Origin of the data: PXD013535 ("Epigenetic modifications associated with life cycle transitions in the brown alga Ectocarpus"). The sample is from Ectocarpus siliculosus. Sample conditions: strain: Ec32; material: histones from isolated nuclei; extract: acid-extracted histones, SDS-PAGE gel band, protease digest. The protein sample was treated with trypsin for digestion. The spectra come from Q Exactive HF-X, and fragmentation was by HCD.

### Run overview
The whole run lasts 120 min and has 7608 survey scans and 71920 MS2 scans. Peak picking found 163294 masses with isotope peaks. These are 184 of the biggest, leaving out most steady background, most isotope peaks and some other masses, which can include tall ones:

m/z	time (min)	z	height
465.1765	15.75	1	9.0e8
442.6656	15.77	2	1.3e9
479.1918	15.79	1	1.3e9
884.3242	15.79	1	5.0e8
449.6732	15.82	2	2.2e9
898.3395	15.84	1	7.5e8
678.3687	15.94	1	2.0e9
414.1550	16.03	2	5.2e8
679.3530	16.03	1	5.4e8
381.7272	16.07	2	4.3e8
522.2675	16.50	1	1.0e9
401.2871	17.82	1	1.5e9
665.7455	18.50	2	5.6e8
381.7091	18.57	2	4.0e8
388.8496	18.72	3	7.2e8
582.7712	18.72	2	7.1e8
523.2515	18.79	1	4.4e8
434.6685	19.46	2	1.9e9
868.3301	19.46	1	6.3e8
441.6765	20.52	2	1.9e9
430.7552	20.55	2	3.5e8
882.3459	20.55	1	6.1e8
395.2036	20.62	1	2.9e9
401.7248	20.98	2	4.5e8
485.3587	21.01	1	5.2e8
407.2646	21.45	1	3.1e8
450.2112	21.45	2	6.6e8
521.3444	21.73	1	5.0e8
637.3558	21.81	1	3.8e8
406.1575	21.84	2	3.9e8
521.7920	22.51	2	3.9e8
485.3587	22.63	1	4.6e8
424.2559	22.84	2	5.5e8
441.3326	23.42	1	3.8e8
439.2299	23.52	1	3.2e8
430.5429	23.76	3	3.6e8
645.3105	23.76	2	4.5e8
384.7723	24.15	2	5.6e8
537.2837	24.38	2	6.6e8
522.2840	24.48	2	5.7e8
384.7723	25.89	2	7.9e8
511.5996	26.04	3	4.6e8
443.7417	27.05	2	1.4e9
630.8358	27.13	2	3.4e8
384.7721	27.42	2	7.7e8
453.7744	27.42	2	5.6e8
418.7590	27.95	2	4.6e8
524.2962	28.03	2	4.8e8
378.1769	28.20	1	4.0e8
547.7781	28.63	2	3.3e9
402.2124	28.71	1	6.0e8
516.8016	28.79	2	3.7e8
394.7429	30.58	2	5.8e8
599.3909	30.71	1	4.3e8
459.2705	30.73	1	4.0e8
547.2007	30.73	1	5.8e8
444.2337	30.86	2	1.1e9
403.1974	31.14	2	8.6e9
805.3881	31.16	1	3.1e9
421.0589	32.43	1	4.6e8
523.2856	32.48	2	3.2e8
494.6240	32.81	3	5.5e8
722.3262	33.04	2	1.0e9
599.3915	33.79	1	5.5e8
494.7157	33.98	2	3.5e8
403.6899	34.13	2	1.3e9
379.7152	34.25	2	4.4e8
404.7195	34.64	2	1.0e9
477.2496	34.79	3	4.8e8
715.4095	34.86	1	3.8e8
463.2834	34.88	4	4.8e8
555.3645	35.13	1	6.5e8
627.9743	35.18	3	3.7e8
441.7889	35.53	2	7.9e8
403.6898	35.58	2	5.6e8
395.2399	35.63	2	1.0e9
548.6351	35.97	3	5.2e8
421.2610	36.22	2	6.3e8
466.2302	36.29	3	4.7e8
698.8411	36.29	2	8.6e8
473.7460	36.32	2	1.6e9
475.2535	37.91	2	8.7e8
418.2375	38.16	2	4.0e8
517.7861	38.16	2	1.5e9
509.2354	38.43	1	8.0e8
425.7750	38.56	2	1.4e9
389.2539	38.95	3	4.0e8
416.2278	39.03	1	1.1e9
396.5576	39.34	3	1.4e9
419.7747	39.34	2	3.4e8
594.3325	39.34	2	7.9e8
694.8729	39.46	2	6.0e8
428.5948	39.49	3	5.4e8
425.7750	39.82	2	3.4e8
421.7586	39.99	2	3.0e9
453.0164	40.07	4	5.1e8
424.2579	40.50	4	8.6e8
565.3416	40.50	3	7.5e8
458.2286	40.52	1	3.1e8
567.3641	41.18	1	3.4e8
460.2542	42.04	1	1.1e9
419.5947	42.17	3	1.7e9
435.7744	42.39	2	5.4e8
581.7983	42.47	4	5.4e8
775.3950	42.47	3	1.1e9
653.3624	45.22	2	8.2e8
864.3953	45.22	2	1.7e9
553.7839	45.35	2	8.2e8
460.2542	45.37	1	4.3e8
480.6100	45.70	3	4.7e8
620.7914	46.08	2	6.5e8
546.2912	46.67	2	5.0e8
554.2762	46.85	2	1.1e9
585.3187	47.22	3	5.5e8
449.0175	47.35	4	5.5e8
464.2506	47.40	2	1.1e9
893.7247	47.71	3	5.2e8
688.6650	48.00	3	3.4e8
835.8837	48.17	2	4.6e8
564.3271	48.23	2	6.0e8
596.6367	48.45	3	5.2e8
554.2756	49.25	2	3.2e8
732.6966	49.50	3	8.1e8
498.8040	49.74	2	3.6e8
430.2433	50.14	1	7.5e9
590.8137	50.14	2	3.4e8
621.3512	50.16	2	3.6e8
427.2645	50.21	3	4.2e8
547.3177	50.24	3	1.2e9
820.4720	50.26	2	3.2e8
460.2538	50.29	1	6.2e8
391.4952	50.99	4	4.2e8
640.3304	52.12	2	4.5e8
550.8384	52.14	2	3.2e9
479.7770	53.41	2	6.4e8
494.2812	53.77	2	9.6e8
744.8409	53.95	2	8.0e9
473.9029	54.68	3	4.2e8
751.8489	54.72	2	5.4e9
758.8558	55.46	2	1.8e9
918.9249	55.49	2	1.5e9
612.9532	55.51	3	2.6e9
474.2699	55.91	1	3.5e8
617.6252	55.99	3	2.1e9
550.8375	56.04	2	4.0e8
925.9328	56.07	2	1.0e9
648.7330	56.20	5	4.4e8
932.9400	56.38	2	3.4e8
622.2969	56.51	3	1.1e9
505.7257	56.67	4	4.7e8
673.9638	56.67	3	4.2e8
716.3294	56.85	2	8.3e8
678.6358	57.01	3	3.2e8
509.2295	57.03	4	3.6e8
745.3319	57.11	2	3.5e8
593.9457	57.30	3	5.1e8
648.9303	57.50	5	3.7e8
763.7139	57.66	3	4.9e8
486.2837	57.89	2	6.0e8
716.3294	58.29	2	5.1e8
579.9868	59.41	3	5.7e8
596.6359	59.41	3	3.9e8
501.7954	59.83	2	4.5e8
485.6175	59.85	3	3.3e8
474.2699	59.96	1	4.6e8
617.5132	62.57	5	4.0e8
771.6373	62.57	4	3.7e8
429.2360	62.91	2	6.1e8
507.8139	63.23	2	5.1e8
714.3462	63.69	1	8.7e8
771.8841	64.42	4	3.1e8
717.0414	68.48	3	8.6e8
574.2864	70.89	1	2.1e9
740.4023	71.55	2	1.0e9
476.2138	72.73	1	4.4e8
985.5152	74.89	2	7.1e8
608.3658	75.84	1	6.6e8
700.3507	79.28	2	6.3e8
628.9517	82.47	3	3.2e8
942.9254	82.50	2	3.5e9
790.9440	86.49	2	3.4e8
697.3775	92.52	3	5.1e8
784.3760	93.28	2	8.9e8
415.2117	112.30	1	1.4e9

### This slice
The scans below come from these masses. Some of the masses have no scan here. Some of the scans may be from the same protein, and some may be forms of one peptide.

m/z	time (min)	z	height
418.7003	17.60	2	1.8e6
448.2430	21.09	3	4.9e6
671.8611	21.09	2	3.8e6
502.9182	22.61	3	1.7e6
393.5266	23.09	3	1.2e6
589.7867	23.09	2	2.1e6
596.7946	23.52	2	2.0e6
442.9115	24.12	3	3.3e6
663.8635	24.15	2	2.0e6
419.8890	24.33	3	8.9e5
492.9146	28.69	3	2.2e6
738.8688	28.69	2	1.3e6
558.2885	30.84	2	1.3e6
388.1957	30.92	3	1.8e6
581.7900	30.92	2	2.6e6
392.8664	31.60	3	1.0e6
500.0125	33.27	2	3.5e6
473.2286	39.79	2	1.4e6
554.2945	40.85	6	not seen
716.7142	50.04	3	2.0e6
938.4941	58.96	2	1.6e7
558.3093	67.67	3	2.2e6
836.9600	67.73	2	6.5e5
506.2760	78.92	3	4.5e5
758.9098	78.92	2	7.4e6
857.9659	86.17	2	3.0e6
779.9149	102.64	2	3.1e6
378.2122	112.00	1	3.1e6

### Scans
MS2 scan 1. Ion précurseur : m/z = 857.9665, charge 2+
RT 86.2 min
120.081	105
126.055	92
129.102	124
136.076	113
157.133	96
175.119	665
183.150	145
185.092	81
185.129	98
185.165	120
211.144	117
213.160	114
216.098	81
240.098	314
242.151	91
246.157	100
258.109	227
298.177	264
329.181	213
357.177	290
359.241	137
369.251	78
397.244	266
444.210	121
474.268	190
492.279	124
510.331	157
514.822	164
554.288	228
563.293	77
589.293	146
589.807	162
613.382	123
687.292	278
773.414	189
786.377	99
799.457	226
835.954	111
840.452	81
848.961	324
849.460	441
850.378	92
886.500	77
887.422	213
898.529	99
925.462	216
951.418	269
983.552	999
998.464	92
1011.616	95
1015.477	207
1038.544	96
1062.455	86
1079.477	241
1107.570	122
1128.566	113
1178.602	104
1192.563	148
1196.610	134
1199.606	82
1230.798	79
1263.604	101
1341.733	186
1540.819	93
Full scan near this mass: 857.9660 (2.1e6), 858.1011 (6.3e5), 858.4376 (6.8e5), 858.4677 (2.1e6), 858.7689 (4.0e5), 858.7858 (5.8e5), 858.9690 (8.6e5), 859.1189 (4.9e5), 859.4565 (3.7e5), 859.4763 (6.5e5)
Leading candidate: [+42.0106]-TNVSNELVWSLVRR (90%)
Source protein: 60S ribosomal protein L28, putative (Esi_0168_0020, D8LGI5)
Peak labels:
- 175.119: y1
- 514.822: y8(2+)
- 258.109: b2
- 357.177: b3
- 444.210: b4
- 687.292: b6
- 1540.819: b13
- 613.382: y5-NH3
- 799.457: y6-NH3
- 898.529: y7-NH3
- 1011.616: y8-NH3
- 1341.733: y11-NH3
- 240.098: b2-H2O
- 329.181: a3
- 848.961: parent-H2O(2+)
- 849.460: parent-NH3(2+)
Apparently also in the isolation window: SPLVIGADGDISALAIQTNM[+15.9949]DDLAR [z=3] - b2 185.092, y2 246.157, b3 298.177, y3 359.241, b4 397.244, y4 474.268, b5 510.331, y5 589.293, y7 850.378, b10 925.462, y8 951.418, b11 1038.544, y9 1079.477, y10 1192.563, b13 1196.610, y11 1263.604

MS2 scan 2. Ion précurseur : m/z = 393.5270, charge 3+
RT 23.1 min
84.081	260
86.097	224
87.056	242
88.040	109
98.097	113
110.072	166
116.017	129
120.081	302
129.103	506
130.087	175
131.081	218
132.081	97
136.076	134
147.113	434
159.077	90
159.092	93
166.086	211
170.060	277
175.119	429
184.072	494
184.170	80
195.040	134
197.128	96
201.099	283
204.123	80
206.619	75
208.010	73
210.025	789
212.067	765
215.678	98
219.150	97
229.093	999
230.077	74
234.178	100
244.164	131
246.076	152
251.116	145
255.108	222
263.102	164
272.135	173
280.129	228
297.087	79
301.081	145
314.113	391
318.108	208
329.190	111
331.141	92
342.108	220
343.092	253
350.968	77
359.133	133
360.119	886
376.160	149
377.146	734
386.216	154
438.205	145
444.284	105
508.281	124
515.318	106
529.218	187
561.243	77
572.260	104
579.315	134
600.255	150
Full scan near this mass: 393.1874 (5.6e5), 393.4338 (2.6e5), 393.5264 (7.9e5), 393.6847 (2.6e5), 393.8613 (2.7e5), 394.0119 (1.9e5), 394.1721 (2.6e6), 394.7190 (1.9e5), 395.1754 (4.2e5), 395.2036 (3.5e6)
Leading candidate: DRPC[+57.0215]AAM[+15.9949]TLK (90%)
Source protein: 60S ribosomal protein L28, putative (Esi_0168_0020, D8LGI5)
Peak labels:
- 147.113: y1
- 508.281: y4
- 579.315: y5
- 272.135: b2
- 529.218: b4
- 600.255: b5
- 129.103: y1-H2O
- 130.087: y1-NH3
- 444.284: y4-CH4SO
- 515.318: y5-CH4SO
- 255.108: b2-NH3
- 88.040: a1
- 572.260: a5
- 84.081: imm K-NH3
- 86.097: imm L/I

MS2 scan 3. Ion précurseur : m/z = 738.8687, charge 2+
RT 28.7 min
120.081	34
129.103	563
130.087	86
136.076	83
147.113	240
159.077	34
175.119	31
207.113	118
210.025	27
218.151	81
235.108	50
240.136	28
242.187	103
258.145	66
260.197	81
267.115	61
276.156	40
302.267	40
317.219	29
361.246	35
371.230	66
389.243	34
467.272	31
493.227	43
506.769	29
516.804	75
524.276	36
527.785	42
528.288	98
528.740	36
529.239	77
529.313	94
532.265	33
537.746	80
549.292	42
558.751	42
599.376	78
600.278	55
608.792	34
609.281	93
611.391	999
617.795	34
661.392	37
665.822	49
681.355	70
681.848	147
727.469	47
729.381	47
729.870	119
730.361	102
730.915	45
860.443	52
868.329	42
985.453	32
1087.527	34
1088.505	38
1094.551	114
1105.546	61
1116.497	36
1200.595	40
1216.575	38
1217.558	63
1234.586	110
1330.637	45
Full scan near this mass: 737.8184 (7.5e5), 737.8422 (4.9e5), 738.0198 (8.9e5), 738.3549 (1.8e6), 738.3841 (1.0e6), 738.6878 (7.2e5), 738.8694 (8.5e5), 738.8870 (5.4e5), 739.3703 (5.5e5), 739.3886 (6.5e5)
Leading candidate: DAKDRPC[+57.0215]AAMTLK (99%)
Source protein: 60S ribosomal protein L28, putative (Esi_0168_0020, D8LGI5)
Peak labels:
- 147.113: y1
- 260.197: y2
- 361.246: y3
- 524.276: y9(2+)
- 681.355: y12(2+)
- 985.453: b9
- 493.227: b9(2+)
- 1116.497: b10
- 558.751: b10(2+)
- 1217.558: b11
- 609.281: b11(2+)
- 1330.637: b12
- 665.822: b12(2+)
- 129.103: y1-H2O
- 130.087: y1-NH3
- 242.187: y2-H2O
- 600.278: b11-H2O(2+)
- 159.077: a2
- 1088.505: a10
- 729.870: parent-H2O(2+)
- 730.361: parent-NH3(2+)

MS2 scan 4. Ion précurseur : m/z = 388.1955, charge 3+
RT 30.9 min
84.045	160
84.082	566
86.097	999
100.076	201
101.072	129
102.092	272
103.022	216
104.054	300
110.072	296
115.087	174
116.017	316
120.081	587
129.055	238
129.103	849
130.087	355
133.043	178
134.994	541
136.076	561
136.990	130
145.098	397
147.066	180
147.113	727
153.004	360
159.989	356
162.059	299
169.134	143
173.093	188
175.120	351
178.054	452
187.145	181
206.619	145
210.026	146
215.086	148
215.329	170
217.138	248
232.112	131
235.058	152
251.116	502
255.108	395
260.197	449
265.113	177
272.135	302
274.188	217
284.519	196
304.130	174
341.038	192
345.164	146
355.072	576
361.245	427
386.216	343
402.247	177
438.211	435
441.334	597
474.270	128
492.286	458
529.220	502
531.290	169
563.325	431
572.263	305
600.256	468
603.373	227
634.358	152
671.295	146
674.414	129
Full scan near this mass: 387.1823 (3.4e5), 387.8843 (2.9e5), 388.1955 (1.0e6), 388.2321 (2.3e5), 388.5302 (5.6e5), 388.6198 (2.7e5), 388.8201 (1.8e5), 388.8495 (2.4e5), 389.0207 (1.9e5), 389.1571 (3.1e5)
Compared with scan 2, this peptide measures about 15.99 Da lighter. The peaks in common include scan 2's b2, b4, b5 and y1. Moved by the same mass: scan 2's y4 to 492.286, y5 to 563.325.
Leading candidate: DRPC[+57.0215]AAMTLK (99%)
Source protein: 60S ribosomal protein L28, putative (Esi_0168_0020, D8LGI5)
Peak labels:
- 147.113: y1
- 260.197: y2
- 361.245: y3
- 492.286: y4
- 563.325: y5
- 634.358: y6
- 272.135: b2
- 529.220: b4
- 265.113: b4(2+)
- 600.256: b5
- 671.295: b6
- 129.103: y1-H2O
- 130.087: y1-NH3
- 255.108: b2-NH3
- 572.263: a5
- 84.082: imm K-NH3
- 86.097: imm L/I
- 104.054: imm M
- 133.043: imm C(cam)

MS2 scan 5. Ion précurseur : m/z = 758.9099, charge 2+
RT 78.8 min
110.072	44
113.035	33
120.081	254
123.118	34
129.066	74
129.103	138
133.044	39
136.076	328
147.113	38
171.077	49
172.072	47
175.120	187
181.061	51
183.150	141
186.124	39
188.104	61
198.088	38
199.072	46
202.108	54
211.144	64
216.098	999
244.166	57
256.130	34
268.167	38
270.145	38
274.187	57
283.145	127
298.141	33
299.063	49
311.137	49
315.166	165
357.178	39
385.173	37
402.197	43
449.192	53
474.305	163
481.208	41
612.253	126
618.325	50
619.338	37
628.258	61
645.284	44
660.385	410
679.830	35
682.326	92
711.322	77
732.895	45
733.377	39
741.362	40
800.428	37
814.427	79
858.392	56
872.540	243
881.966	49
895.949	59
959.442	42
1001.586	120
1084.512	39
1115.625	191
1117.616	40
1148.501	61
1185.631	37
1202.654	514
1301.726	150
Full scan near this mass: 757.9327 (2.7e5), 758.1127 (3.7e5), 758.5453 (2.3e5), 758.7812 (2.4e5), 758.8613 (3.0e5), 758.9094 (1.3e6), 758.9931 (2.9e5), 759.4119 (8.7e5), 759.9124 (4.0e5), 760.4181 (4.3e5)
Leading candidate: TNVSNELVWSLVR (99%)
Source protein: 60S ribosomal protein L28, putative (Esi_0168_0020, D8LGI5)
Peak labels:
- 175.120: y1
- 274.187: y2
- 474.305: y4
- 660.385: y5
- 872.540: y7
- 1001.586: y8
- 1115.625: y9
- 1202.654: y10
- 1301.726: y11
- 216.098: b2
- 315.166: b3
- 402.197: b4
- 645.284: b6
- 1185.631: y10-NH3
- 198.088: b2-H2O
- 199.072: b2-NH3
- 298.141: b3-NH3
- 385.173: b4-NH3
- 628.258: b6-NH3
- 188.104: a2
- 357.178: int(NEL)

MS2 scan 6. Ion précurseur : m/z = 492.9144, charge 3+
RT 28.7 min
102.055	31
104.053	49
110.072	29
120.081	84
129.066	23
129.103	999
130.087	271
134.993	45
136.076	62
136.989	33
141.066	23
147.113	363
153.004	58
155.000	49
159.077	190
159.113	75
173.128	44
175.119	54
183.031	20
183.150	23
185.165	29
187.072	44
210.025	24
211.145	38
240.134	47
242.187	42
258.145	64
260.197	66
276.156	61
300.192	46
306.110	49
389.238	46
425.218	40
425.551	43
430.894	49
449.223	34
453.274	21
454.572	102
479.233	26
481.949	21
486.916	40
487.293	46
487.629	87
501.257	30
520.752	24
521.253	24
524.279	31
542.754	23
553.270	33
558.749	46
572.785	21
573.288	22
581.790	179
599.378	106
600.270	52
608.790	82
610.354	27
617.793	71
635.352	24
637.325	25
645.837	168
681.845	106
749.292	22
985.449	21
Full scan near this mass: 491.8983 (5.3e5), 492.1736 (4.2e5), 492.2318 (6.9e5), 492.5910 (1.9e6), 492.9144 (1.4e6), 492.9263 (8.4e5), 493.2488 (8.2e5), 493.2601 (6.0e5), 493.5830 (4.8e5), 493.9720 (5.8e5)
The same neutral mass as scan 3, at another charge and at about the same time. The peaks in common include scan 3's b9, b10(2+), y1, y2 and y9(2+).
Leading candidate: DAKDRPC[+57.0215]AAMTLK (99%)
Source protein: 60S ribosomal protein L28, putative (Esi_0168_0020, D8LGI5)
Peak labels:
- 147.113: y1
- 260.197: y2
- 524.279: y9(2+)
- 581.790: y10(2+)
- 645.837: y11(2+)
- 430.894: y11(3+)
- 454.572: y12(3+)
- 187.072: b2
- 985.449: b9
- 558.749: b10(2+)
- 129.103: y1-H2O
- 130.087: y1-NH3
- 242.187: y2-H2O
- 572.785: y10-H2O(2+)
- 637.325: y11-NH3(2+)
- 600.270: b11-H2O(2+)
- 159.077: a2
- 486.916: parent-H2O(3+)
- 104.053: imm M
- 573.288: y10-H2O(2+) M+1

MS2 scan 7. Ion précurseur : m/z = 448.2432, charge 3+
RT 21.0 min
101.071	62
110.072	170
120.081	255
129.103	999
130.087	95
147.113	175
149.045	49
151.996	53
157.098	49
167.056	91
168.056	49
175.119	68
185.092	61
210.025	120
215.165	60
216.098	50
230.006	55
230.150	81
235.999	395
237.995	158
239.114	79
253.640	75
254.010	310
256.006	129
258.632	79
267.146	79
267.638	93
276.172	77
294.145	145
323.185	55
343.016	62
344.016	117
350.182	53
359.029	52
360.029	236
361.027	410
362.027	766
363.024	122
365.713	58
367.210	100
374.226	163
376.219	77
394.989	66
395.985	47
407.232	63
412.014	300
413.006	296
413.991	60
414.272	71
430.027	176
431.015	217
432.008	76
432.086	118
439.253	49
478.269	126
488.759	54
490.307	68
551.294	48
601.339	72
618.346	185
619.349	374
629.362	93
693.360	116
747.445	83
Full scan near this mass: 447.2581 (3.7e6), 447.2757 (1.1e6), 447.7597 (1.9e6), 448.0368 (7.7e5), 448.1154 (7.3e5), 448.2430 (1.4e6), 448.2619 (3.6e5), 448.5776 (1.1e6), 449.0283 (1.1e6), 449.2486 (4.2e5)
Leading candidate: KTHPSVSQAIM[+15.9949]K (99%)
Source protein: 60S ribosomal protein L28, putative (Esi_0168_0020, D8LGI5)
Peak labels:
- 147.113: y1
- 294.145: y2
- 407.232: y3
- 478.269: y4
- 693.360: y6
- 488.759: y9(2+)
- 230.150: b2
- 367.210: b3
- 551.294: b5
- 129.103: y1-H2O
- 130.087: y1-NH3
- 414.272: y4-CH4SO
- 629.362: y6-CH4SO
- 350.182: b3-NH3
- 267.146: b5-H2O(2+)
- 267.638: b5-NH3(2+)
- 101.071: imm Q
- 110.072: imm H

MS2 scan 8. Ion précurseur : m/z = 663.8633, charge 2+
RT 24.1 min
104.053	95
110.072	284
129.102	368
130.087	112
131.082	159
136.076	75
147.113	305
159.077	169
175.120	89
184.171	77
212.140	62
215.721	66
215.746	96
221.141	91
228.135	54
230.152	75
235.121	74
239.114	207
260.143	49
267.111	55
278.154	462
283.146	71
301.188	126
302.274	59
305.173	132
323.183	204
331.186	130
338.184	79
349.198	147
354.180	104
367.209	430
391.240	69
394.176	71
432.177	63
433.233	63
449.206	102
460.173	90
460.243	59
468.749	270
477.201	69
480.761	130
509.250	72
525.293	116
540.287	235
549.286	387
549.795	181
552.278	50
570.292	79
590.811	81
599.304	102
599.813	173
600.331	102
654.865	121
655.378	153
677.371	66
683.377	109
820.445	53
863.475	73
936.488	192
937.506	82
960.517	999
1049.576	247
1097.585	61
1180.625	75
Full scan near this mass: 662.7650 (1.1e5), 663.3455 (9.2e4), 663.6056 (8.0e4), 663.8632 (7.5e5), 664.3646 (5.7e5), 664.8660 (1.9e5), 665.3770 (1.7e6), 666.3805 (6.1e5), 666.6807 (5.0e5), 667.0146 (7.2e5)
Relative to scan 7, the neutral mass is about 16.00 Da lighter. Shared peaks include that scan's b2, b3 and y1. Shifted by that mass, divided by the ion's charge: scan 7's y2 to 278.154, y3 to 391.240, y6 to 677.371, y9(2+) to 480.761.
Leading candidate: KTHPSVSQAIMK (99%)
Source protein: 60S ribosomal protein L28, putative (Esi_0168_0020, D8LGI5)
Peak labels:
- 147.113: y1
- 278.154: y2
- 391.240: y3
- 677.371: y6
- 863.475: y8
- 960.517: y9
- 480.761: y9(2+)
- 1097.585: y10
- 549.286: y10(2+)
- 599.813: y11(2+)
- 230.152: b2
- 367.209: b3
- 433.233: b8(2+)
- 936.488: b9
- 468.749: b9(2+)
- 1049.576: b10
- 525.293: b10(2+)
- 1180.625: b11
- 590.811: b11(2+)
- 129.102: y1-H2O
- 130.087: y1-NH3
- 260.143: y2-H2O
- 540.287: y10-H2O(2+)
- 212.140: b2-H2O
- 349.198: b3-H2O
- 460.243: b9-NH3(2+)
- 654.865: parent-H2O(2+)
- 235.121: int(HP)
- 239.114: int(TH)
- 570.292: int(PSVSQA)
- 104.053: imm M
- 110.072: imm H

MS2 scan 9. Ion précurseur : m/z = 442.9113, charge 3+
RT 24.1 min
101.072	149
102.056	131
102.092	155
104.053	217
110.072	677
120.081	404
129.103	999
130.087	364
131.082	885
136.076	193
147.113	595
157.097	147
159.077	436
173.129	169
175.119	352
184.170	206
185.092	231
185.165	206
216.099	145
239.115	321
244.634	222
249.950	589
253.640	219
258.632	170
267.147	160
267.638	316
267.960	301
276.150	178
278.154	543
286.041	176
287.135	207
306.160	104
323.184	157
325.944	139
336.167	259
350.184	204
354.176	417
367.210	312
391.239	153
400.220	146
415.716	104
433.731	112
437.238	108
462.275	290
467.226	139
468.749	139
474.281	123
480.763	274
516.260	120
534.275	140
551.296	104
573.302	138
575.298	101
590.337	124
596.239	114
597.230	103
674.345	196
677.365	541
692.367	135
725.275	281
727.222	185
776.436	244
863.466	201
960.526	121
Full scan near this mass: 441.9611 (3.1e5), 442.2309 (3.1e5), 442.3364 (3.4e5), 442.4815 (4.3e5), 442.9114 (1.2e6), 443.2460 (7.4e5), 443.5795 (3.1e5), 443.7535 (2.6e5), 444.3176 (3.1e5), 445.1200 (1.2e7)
The same neutral mass as scan 8, at another charge and at about the same time. Recurring here: scan 8's b9(2+), y1, y2, y3, y6, y8, y9 and y9(2+).
Leading candidate: KTHPSVSQAIMK (99%)
Source protein: 60S ribosomal protein L28, putative (Esi_0168_0020, D8LGI5)
Peak labels:
- 147.113: y1
- 278.154: y2
- 391.239: y3
- 462.275: y4
- 590.337: y5
- 677.365: y6
- 776.436: y7
- 863.466: y8
- 960.526: y9
- 480.763: y9(2+)
- 367.210: b3
- 551.296: b5
- 276.150: b5(2+)
- 468.749: b9(2+)
- 129.103: y1-H2O
- 130.087: y1-NH3
- 573.302: y5-NH3
- 350.184: b3-NH3
- 267.147: b5-H2O(2+)
- 267.638: b5-NH3(2+)
- 437.238: parent-NH3(3+)
- 287.135: int(SQA)
- 336.167: int(THP)
- 400.220: int(SQAI)
- 101.072: imm Q
- 104.053: imm M
- 110.072: imm H

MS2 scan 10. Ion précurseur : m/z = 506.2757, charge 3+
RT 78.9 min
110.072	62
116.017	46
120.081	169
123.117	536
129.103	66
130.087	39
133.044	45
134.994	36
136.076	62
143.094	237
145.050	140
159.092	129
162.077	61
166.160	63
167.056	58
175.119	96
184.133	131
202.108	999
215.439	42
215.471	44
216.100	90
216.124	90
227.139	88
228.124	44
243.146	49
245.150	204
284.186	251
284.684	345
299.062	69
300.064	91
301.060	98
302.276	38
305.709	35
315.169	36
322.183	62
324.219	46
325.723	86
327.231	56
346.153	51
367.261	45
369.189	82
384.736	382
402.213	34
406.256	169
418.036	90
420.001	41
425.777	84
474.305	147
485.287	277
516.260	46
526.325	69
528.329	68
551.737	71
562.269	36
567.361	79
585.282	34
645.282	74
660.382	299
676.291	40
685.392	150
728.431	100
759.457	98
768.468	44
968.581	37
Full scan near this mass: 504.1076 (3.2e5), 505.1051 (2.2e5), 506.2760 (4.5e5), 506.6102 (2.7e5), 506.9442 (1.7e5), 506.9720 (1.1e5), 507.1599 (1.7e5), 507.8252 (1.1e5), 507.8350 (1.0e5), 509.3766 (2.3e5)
Same neutral mass as scan 5, in a different charge state and at about the same time. The peaks in common include that scan's b2, b3, b6, y1, y4 and y5.
Leading candidate: TNVSNELVWSLVR (90%)
Source protein: 60S ribosomal protein L28, putative (Esi_0168_0020, D8LGI5)
Peak labels:
- 175.119: y1
- 474.305: y4
- 660.382: y5
- 759.457: y6
- 216.100: b2
- 315.169: b3
- 645.282: b6
- 322.183: y5-NH3(2+)
- 159.092: imm W

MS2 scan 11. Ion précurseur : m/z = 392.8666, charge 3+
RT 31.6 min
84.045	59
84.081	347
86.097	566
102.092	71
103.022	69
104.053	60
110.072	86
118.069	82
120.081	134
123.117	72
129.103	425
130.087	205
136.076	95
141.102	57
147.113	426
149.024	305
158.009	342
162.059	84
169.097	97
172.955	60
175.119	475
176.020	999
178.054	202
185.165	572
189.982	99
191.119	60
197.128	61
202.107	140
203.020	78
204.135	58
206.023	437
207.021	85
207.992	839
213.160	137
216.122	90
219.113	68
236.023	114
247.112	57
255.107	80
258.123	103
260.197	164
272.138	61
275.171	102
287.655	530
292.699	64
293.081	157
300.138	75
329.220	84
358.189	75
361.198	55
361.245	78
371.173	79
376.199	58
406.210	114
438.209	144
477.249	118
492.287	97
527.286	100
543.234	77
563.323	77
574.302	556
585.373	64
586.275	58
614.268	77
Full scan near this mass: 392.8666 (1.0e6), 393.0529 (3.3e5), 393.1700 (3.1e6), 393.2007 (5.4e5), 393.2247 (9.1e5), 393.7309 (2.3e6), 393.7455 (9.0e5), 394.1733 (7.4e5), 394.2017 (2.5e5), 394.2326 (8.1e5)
Against scan 4, the neutral mass is about 14.01 Da heavier. The peaks in common include scan 4's y1, y2, y3, y4 and y5. Moved by the same mass: scan 4's b4 to 543.234, b5 to 614.268.
Leading candidate: DR[+14.0157]PC[+57.0215]AAMTLK (90%)
Source protein: 60S ribosomal protein L28, putative (Esi_0168_0020, D8LGI5)
Peak labels:
- 147.113: y1
- 260.197: y2
- 361.245: y3
- 492.287: y4
- 563.323: y5
- 543.234: b4
- 614.268: b5
- 129.103: y1-H2O
- 130.087: y1-NH3
- 586.275: a5
- 84.081: imm K-NH3
- 86.097: imm L/I
- 104.053: imm M

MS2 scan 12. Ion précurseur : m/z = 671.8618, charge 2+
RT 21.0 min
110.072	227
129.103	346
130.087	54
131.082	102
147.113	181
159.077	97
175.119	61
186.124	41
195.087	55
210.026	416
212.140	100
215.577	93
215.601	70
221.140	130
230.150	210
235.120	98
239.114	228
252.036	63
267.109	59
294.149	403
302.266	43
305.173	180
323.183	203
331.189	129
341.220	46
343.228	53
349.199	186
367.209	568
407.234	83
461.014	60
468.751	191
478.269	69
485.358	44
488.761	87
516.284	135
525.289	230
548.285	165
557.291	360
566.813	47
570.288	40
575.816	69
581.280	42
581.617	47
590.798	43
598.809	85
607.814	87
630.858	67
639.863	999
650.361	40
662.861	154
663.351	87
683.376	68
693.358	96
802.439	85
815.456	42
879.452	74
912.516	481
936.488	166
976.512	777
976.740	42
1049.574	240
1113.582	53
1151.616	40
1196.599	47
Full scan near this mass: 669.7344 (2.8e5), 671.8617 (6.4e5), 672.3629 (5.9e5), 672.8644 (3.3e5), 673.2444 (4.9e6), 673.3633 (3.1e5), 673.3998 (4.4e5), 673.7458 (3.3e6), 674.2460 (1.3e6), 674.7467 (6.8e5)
Same neutral mass as scan 7, in a different charge state and at about the same time. Shared peaks include scan 7's b2, b3, y1, y2, y3, y4, y6 and y9(2+).
Leading candidate: KTHPSVSQAIM[+15.9949]K (99%)
Source protein: 60S ribosomal protein L28, putative (Esi_0168_0020, D8LGI5)
Peak labels:
- 147.113: y1
- 294.149: y2
- 407.234: y3
- 478.269: y4
- 693.358: y6
- 879.452: y8
- 976.512: y9
- 488.761: y9(2+)
- 1113.582: y10
- 557.291: y10(2+)
- 607.814: y11(2+)
- 230.150: b2
- 367.209: b3
- 650.361: b6
- 936.488: b9
- 468.751: b9(2+)
- 1049.574: b10
- 525.289: b10(2+)
- 1196.599: b11
- 598.809: b11(2+)
- 129.103: y1-H2O
- 130.087: y1-NH3
- 912.516: y9-CH4SO
- 548.285: y10-H2O(2+)
- 575.816: y11-CH4SO(2+)
- 212.140: b2-H2O
- 349.199: b3-H2O
- 516.284: b10-H2O(2+)
- 639.863: parent-CH4SO(2+)
- 662.861: parent-H2O(2+)
- 663.351: parent-NH3(2+)
- 235.120: int(HP)
- 239.114: int(TH)
- 570.288: int(PSVSQA)
- 110.072: imm H

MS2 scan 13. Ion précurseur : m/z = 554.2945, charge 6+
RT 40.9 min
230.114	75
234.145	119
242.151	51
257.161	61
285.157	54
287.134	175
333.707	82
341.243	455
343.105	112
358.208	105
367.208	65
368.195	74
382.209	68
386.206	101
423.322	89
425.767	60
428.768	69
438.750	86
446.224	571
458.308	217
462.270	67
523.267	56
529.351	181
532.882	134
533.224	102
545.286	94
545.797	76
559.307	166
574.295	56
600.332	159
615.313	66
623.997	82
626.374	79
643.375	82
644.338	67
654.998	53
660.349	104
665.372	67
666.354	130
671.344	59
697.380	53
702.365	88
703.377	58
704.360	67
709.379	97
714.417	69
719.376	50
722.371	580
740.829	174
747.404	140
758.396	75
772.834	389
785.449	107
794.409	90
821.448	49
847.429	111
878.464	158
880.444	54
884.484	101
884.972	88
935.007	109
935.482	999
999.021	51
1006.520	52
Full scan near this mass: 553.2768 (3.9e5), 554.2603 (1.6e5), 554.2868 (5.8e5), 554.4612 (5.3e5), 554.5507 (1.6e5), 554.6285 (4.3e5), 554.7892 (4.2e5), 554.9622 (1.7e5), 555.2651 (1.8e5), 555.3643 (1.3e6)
Leading candidate: KTHPSVSQAIM[+15.9949]KQTGGTNYRPDLQHAALVR (60%)
Source protein: 60S ribosomal protein L28, putative (Esi_0168_0020, D8LGI5), if the peptide is right
Peak labels:
- 458.308: y4
- 529.351: y5
- 333.707: y6(2+)
- 884.484: y16(2+)
- 935.007: y17(2+)
- 999.021: y18(2+)
- 666.354: y18(3+)
- 367.208: b3
- 884.972: b17(2+)
- 257.161: y2-NH3
- 719.376: b7-H2O
- 847.429: b8-H2O

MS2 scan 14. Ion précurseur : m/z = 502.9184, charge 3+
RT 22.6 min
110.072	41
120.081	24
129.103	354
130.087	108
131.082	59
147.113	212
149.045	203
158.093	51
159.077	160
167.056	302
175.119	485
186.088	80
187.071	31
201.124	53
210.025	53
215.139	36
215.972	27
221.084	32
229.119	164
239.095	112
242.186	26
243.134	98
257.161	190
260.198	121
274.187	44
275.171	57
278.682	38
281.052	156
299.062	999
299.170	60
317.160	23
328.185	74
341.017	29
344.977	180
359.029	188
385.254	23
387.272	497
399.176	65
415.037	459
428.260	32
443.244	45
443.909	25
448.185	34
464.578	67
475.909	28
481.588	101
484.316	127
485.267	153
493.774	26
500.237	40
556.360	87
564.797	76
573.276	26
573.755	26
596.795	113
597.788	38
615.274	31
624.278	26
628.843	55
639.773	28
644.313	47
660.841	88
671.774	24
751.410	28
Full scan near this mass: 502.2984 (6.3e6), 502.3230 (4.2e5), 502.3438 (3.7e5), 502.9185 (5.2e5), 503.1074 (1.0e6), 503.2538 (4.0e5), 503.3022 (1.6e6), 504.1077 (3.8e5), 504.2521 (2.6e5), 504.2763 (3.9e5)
Against scan 3, this peptide measures about 30.01 Da heavier. Shared peaks include that scan's y1 and y2. Shifted by that mass, divided by the ion's charge: that scan's b10(2+) to 573.755, b11(2+) to 624.278.
Leading candidate: DAKDR[+14.0157]PC[+57.0215]AAM[+15.9949]TLK (75%); alternatively DAK[+14.0157]DRPC[+57.0215]AAM[+15.9949]TLK (5%)
Source protein: 60S ribosomal protein L28, putative (Esi_0168_0020, D8LGI5), if the peptide is right
Peak labels (first sequence):
- 147.113: y1
- 260.198: y2
- 596.795: y10(2+)
- 660.841: y11(2+)
- 464.578: y12(3+)
- 187.071: b2
- 500.237: b9(2+)
- 573.755: b10(2+)
- 624.278: b11(2+)
- 129.103: y1-H2O
- 130.087: y1-NH3
- 242.186: y2-H2O
- 564.797: y10-CH4SO(2+)
- 628.843: y11-CH4SO(2+)
- 615.274: b11-H2O(2+)
- 159.077: a2
- 481.588: parent-CH4SO(3+)

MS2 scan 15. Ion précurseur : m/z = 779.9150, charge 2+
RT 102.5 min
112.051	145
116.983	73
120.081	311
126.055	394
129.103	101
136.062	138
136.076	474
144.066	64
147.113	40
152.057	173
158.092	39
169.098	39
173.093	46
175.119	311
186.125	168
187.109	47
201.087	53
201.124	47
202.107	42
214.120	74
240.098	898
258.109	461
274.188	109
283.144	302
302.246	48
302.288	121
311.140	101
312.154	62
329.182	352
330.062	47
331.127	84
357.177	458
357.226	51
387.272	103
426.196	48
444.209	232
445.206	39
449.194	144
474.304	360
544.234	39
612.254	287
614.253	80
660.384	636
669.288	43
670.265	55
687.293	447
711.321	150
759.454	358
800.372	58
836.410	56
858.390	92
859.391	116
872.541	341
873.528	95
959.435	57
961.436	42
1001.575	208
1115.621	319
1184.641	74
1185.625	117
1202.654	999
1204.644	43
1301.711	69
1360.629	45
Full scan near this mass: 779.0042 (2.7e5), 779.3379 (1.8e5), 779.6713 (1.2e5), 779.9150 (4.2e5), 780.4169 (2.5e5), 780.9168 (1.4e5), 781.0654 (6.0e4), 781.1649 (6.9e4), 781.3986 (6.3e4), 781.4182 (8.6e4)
Relative to scan 10, the neutral mass is about 42.01 Da heavier. Shared peaks include that scan's y1, y4, y5 and y6. Moved by the same mass: that scan's b2 to 258.109, b3 to 357.177, b6 to 687.293.
Leading candidate: [+42.0106]-TNVSNELVWSLVR (99%)
Source protein: 60S ribosomal protein L28, putative (Esi_0168_0020, D8LGI5)
Peak labels:
- 175.119: y1
- 274.188: y2
- 387.272: y3
- 474.304: y4
- 660.384: y5
- 759.454: y6
- 872.541: y7
- 1001.575: y8
- 1115.621: y9
- 1202.654: y10
- 1301.711: y11
- 144.066: b1
- 258.109: b2
- 357.177: b3
- 444.209: b4
- 687.293: b6
- 800.372: b7
- 158.092: y1-NH3
- 1184.641: y10-H2O
- 1185.625: y10-NH3
- 240.098: b2-H2O
- 426.196: b4-H2O
- 669.288: b6-H2O
- 670.265: b6-NH3
- 329.182: a3
- 169.098: int(VS-H2O)
- 186.125: int(NV-CO)
- 187.109: int(VS)
- 201.124: int(SL)
- 214.120: int(NV)
- 331.127: int(SNE)

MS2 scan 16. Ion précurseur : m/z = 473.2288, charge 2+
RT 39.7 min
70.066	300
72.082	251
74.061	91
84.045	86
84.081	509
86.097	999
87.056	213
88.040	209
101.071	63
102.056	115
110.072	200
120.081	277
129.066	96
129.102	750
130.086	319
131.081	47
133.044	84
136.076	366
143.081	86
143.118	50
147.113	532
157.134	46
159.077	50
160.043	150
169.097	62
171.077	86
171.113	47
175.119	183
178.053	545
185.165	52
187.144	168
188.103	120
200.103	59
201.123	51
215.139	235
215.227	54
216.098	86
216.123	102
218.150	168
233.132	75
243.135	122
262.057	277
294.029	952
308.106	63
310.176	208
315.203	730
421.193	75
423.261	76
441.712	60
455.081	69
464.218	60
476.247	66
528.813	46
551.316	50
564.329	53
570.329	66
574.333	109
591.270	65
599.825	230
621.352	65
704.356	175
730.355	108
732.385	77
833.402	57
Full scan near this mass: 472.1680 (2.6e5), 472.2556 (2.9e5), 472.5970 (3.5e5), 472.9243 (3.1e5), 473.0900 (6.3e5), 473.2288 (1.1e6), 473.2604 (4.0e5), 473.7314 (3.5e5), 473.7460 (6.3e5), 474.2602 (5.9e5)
Leading candidate: NTC[+57.0215]FLYK (98%)
Source protein: 60S ribosomal protein L28, putative (Esi_0168_0020, D8LGI5)
Peak labels:
- 147.113: y1
- 310.176: y2
- 423.261: y3
- 570.329: y4
- 730.355: y5
- 216.098: b2
- 129.102: y1-H2O
- 130.086: y1-NH3
- 87.056: a1
- 188.103: a2
- 421.193: int(C[+57.0215]FL)
- 74.061: imm T
- 84.081: imm K-NH3
- 86.097: imm L/I
- 120.081: imm F
- 133.044: imm C(cam)
- 136.076: imm Y

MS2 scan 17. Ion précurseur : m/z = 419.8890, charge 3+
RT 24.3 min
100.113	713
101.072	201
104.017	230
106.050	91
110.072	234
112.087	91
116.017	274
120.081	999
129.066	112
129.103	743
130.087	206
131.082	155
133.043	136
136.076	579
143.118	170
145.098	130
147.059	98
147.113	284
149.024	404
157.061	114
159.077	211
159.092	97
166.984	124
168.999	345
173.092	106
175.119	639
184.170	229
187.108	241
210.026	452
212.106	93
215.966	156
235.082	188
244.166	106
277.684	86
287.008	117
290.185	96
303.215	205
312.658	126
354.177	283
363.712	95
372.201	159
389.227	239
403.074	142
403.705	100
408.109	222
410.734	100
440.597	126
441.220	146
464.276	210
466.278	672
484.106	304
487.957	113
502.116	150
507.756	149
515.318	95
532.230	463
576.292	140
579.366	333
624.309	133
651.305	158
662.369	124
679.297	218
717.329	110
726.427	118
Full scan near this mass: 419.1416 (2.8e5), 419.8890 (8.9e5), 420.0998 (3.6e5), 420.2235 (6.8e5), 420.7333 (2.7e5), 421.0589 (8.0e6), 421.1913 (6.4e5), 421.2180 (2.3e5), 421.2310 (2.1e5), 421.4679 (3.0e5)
Leading candidate: RNTC[+57.0215]FLYKR (99%)
Source protein: 60S ribosomal protein L28, putative (Esi_0168_0020, D8LGI5)
Peak labels:
- 175.119: y1
- 303.215: y2
- 466.278: y3
- 579.366: y4
- 290.185: y4(2+)
- 726.427: y5
- 363.712: y5(2+)
- 372.201: b3
- 532.230: b4
- 679.297: b5
- 651.305: a5
- 112.087: imm R-NH3
- 120.081: imm F
- 133.043: imm C(cam)
- 136.076: imm Y

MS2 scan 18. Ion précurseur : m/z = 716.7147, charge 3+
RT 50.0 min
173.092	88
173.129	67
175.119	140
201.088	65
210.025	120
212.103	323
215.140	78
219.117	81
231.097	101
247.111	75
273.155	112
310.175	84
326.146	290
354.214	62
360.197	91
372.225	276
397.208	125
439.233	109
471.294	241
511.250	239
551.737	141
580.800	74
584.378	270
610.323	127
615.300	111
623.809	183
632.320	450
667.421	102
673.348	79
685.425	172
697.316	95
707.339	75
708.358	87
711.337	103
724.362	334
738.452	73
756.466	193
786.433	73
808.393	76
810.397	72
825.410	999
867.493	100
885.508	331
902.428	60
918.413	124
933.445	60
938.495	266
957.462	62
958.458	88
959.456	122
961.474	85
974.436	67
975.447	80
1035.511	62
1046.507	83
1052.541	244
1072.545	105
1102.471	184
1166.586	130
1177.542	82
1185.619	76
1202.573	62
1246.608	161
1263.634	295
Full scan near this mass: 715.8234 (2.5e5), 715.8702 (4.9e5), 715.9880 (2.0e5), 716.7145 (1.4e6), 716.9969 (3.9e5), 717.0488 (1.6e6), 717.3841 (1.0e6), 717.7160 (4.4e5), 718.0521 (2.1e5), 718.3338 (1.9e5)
Leading candidate: SGKVVLTAEPNNLTNVNSYK (99%)
Source protein: 60S ribosomal protein L28, putative (Esi_0168_0020, D8LGI5)
Peak labels:
- 310.175: y2
- 397.208: y3
- 511.250: y4
- 610.323: y5
- 724.362: y6
- 825.410: y7
- 938.495: y8
- 1052.541: y9
- 1166.586: y10
- 1263.634: y11
- 632.320: y11(2+)
- 273.155: b3
- 372.225: b4
- 471.294: b5
- 584.378: b6
- 685.425: b7
- 756.466: b8
- 885.508: b9
- 707.339: y6-NH3
- 808.393: y7-NH3
- 1035.511: y9-NH3
- 1246.608: y11-NH3
- 623.809: y11-NH3(2+)
- 354.214: b4-H2O
- 667.421: b7-H2O
- 738.452: b8-H2O
- 867.493: b9-H2O
- 173.092: int(TA)
- 201.088: int(AE)
- 212.103: int(PN)
- 215.140: int(LT)
- 326.146: int(PNN)
- 439.233: int(PNNL)

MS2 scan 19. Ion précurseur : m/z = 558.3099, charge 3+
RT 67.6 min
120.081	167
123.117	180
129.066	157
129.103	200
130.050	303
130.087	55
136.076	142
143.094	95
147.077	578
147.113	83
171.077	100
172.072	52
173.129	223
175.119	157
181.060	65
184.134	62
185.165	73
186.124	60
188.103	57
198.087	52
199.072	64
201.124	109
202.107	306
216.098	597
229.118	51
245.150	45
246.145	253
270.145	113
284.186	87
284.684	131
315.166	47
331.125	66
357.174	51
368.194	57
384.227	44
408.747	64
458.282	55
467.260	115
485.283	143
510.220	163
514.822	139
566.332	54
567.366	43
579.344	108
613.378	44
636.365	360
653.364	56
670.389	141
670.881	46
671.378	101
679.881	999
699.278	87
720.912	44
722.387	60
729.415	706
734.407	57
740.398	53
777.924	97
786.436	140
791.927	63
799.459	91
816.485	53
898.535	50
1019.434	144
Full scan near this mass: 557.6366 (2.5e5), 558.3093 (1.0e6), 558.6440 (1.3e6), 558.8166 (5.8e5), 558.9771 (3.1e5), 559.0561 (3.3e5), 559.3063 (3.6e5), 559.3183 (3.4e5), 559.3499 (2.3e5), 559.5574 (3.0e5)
Relative to scan 1, this peptide measures about 42.01 Da lighter. Recurring here: that scan's y1 and y8(2+). Moved by the same mass: scan 1's b2 to 216.098, b3 to 315.166.
Leading candidate: TNVSNELVWSLVRR (99%)
Source protein: 60S ribosomal protein L28, putative (Esi_0168_0020, D8LGI5)
Peak labels:
- 175.119: y1
- 816.485: y6
- 408.747: y6(2+)
- 458.282: y7(2+)
- 514.822: y8(2+)
- 579.344: y9(2+)
- 636.365: y10(2+)
- 679.881: y11(2+)
- 729.415: y12(2+)
- 786.436: y13(2+)
- 216.098: b2
- 315.166: b3
- 613.378: y5-NH3
- 799.459: y6-NH3
- 898.535: y7-NH3
- 670.881: y11-H2O(2+)
- 777.924: y13-NH3(2+)
- 198.087: b2-H2O
- 199.072: b2-NH3
- 188.103: a2
- 173.129: int(SL-CO)
- 201.124: int(SL)
- 331.125: int(SNE)
- 357.174: int(NEL)

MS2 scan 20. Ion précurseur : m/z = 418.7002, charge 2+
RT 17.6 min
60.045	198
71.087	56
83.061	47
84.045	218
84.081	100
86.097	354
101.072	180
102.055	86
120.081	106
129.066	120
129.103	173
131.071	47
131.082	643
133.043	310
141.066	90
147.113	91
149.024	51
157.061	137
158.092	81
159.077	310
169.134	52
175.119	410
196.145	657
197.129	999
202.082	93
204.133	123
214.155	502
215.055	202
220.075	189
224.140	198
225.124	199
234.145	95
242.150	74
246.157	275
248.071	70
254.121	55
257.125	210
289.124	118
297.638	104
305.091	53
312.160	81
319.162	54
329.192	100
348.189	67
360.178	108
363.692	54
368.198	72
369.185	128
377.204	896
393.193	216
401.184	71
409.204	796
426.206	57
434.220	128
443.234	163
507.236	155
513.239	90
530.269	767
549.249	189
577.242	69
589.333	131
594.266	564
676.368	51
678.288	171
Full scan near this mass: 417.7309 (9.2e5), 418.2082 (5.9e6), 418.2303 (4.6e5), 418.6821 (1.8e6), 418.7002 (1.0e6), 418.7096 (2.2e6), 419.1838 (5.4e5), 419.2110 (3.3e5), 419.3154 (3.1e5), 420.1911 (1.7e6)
Leading candidate: C[+57.0215]SGLANSK (75%)
Source protein: 60S ribosomal protein L28, putative (Esi_0168_0020, D8LGI5), if the peptide is right
Peak labels:
- 147.113: y1
- 234.145: y2
- 348.189: y3
- 589.333: y6
- 676.368: y7
- 248.071: b2
- 305.091: b3
- 129.103: y1-H2O
- 133.043: a1
- 220.075: a2
- 60.045: imm S
- 84.081: imm K-NH3
- 86.097: imm L/I

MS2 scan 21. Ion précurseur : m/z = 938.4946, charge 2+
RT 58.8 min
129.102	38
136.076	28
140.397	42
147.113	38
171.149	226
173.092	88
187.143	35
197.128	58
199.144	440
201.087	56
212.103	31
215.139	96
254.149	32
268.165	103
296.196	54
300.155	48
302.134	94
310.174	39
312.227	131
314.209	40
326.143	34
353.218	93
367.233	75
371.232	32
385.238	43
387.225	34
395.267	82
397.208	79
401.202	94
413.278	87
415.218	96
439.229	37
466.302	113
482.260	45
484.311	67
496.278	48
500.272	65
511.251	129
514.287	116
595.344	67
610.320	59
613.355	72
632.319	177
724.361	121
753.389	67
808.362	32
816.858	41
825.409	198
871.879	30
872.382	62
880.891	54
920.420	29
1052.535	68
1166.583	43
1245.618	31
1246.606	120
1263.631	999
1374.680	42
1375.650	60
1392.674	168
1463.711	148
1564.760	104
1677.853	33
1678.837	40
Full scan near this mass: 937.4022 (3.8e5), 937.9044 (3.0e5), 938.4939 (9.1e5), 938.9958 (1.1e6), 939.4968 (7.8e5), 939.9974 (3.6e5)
Compared with scan 18, the neutral mass is about 272.15 Da lighter. Recurring here: that scan's y4, y5, y6, y7, y9, y10, y11 and y11(2+). Moved by the same mass: that scan's b5 to 199.144 (b2 here), b6 to 312.227 (b3 here), b7 to 413.278 (b4 here), b8 to 484.311 (b5 here), b9 to 613.355 (b6 here).
Leading candidate: VVLTAEPNNLTNVNSYK (99%)
Source protein: 60S ribosomal protein L28, putative (Esi_0168_0020, D8LGI5)
Peak labels:
- 147.113: y1
- 310.174: y2
- 397.208: y3
- 511.251: y4
- 610.320: y5
- 724.361: y6
- 825.409: y7
- 1052.535: y9
- 1166.583: y10
- 1263.631: y11
- 632.319: y11(2+)
- 1392.674: y12
- 1463.711: y13
- 1564.760: y14
- 1677.853: y15
- 199.144: b2
- 312.227: b3
- 413.278: b4
- 484.311: b5
- 613.355: b6
- 129.102: y1-H2O
- 1245.618: y11-H2O
- 1246.606: y11-NH3
- 1375.650: y12-NH3
- 395.267: b4-H2O
- 466.302: b5-H2O
- 595.344: b6-H2O
- 171.149: a2
- 173.092: int(TA)
- 187.143: int(LT-CO)
- 197.128: int(LT-H2O)
- 201.087: int(AE)
- 212.103: int(PN)
- 215.139: int(LT)
- 296.196: int(VLT-H2O)
- 302.134: int(TAE)
- 314.209: int(VLT)
- 326.143: int(PNN)
- 415.218: int(LTAE)
- 439.229: int(PNNL)
- 136.076: imm Y

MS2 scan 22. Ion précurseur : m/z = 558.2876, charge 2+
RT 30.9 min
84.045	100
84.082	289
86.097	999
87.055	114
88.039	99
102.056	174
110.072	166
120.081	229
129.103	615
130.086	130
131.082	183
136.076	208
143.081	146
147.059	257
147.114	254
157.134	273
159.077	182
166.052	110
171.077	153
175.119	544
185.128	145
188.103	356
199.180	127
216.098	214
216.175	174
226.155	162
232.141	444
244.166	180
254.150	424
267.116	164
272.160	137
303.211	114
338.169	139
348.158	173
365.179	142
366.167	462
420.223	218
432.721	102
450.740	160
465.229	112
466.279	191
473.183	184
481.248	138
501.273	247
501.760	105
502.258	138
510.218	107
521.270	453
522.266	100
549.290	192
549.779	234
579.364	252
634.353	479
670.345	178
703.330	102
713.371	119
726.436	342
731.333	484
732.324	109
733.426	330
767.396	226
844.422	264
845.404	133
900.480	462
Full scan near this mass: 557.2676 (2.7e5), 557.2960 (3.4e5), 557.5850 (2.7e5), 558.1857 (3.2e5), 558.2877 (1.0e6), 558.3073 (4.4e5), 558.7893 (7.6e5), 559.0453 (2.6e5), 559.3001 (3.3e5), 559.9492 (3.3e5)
Compared with scan 17, this peptide measures about 142.08 Da lighter. The peaks in common include scan 17's y1, y2, y3, y4 and y5.
Leading candidate: NTC[+71.0371]FLYKR (90%)
Source protein: 60S ribosomal protein L28, putative (Esi_0168_0020, D8LGI5)
Peak labels:
- 175.119: y1
- 303.211: y2
- 466.279: y3
- 579.364: y4
- 726.436: y5
- 900.480: y6
- 450.740: y6(2+)
- 501.273: y7(2+)
- 216.098: b2
- 87.055: a1
- 188.103: a2
- 549.290: parent-H2O(2+)
- 549.779: parent-NH3(2+)
- 84.082: imm K-NH3
- 86.097: imm L/I
- 120.081: imm F
- 136.076: imm Y

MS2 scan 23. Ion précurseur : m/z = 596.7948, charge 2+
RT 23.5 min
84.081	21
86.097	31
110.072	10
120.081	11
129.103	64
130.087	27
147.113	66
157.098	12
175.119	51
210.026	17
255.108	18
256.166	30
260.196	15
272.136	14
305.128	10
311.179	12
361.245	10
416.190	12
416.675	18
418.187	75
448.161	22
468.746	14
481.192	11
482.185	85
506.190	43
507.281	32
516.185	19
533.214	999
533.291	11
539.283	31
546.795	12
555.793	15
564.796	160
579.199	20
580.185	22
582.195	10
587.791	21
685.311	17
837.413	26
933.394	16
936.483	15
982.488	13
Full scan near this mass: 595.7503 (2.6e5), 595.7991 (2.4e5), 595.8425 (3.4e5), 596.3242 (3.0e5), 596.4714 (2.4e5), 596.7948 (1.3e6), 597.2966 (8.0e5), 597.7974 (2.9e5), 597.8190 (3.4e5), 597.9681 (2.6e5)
Against scan 11, this peptide measures about 16.00 Da heavier. Shared peaks include scan 11's y1, y2 and y3.
Leading candidate: DR[+14.0157]PC[+57.0215]AAM[+15.9949]TLK (80%)
Source protein: 60S ribosomal protein L28, putative (Esi_0168_0020, D8LGI5), if the peptide is right
Peak labels:
- 147.113: y1
- 260.196: y2
- 361.245: y3
- 539.283: y9(2+)
- 685.311: b6
- 416.675: b7(2+)
- 933.394: b8
- 129.103: y1-H2O
- 130.087: y1-NH3
- 507.281: y9-CH4SO(2+)
- 564.796: parent-CH4SO(2+)
- 587.791: parent-H2O(2+)
- 84.081: imm K-NH3
- 86.097: imm L/I

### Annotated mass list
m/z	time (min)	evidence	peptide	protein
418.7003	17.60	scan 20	C[+57.0215]SGLANSK (uncertain)	60S ribosomal protein L28, putative (D8LGI5), if the peptide is right
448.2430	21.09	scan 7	KTHPSVSQAIM[+15.9949]K	60S ribosomal protein L28, putative (D8LGI5)
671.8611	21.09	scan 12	KTHPSVSQAIM[+15.9949]K	60S ribosomal protein L28, putative (D8LGI5)
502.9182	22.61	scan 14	DAKDR[+14.0157]PC[+57.0215]AAM[+15.9949]TLK (uncertain)	60S ribosomal protein L28, putative (D8LGI5), if the peptide is right
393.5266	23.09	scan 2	DRPC[+57.0215]AAM[+15.9949]TLK	60S ribosomal protein L28, putative (D8LGI5)
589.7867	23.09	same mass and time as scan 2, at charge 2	DRPC[+57.0215]AAM[+15.9949]TLK	60S ribosomal protein L28, putative (D8LGI5)
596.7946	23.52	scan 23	DR[+14.0157]PC[+57.0215]AAM[+15.9949]TLK (uncertain)	60S ribosomal protein L28, putative (D8LGI5), if the peptide is right
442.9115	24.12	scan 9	KTHPSVSQAIMK	60S ribosomal protein L28, putative (D8LGI5)
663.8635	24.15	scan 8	KTHPSVSQAIMK	60S ribosomal protein L28, putative (D8LGI5)
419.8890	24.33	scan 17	RNTC[+57.0215]FLYKR	60S ribosomal protein L28, putative (D8LGI5)
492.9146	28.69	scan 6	DAKDRPC[+57.0215]AAMTLK	60S ribosomal protein L28, putative (D8LGI5)
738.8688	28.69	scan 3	DAKDRPC[+57.0215]AAMTLK	60S ribosomal protein L28, putative (D8LGI5)
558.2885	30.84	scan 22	NTC[+71.0371]FLYKR	60S ribosomal protein L28, putative (D8LGI5)
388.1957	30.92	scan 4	DRPC[+57.0215]AAMTLK	60S ribosomal protein L28, putative (D8LGI5)
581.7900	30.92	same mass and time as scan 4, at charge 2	DRPC[+57.0215]AAMTLK	60S ribosomal protein L28, putative (D8LGI5)
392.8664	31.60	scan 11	DR[+14.0157]PC[+57.0215]AAMTLK	60S ribosomal protein L28, putative (D8LGI5)
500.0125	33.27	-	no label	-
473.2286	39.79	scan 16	NTC[+57.0215]FLYK	60S ribosomal protein L28, putative (D8LGI5)
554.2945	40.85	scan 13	KTHPSVSQAIM[+15.9949]KQTGGTNYRPDLQHAALVR (uncertain)	60S ribosomal protein L28, putative (D8LGI5), if the peptide is right
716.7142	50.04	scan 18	SGKVVLTAEPNNLTNVNSYK	60S ribosomal protein L28, putative (D8LGI5)
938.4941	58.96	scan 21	VVLTAEPNNLTNVNSYK	60S ribosomal protein L28, putative (D8LGI5)
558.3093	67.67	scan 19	TNVSNELVWSLVRR	60S ribosomal protein L28, putative (D8LGI5)
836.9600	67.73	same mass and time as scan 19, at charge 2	TNVSNELVWSLVRR	60S ribosomal protein L28, putative (D8LGI5)
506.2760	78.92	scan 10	TNVSNELVWSLVR	60S ribosomal protein L28, putative (D8LGI5)
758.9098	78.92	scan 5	TNVSNELVWSLVR	60S ribosomal protein L28, putative (D8LGI5)
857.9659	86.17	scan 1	[+42.0106]-TNVSNELVWSLVRR	60S ribosomal protein L28, putative (D8LGI5)
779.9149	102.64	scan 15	[+42.0106]-TNVSNELVWSLVR	60S ribosomal protein L28, putative (D8LGI5)
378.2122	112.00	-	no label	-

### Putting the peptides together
- Scans 1, 2, 3, 4, 5, 6, 7, 8, 9, 10, 11, 12, 15, 16, 17, 18, 19, 21 and 22: 10 peptides of 60S ribosomal protein L28, putative (Esi_0168_0020, D8LGI5). These scans cover residues 2-23, 30-49, 66-78 and 97-108 of its 157 residues. Scans 13, 14, 20 and 23 may belong here too.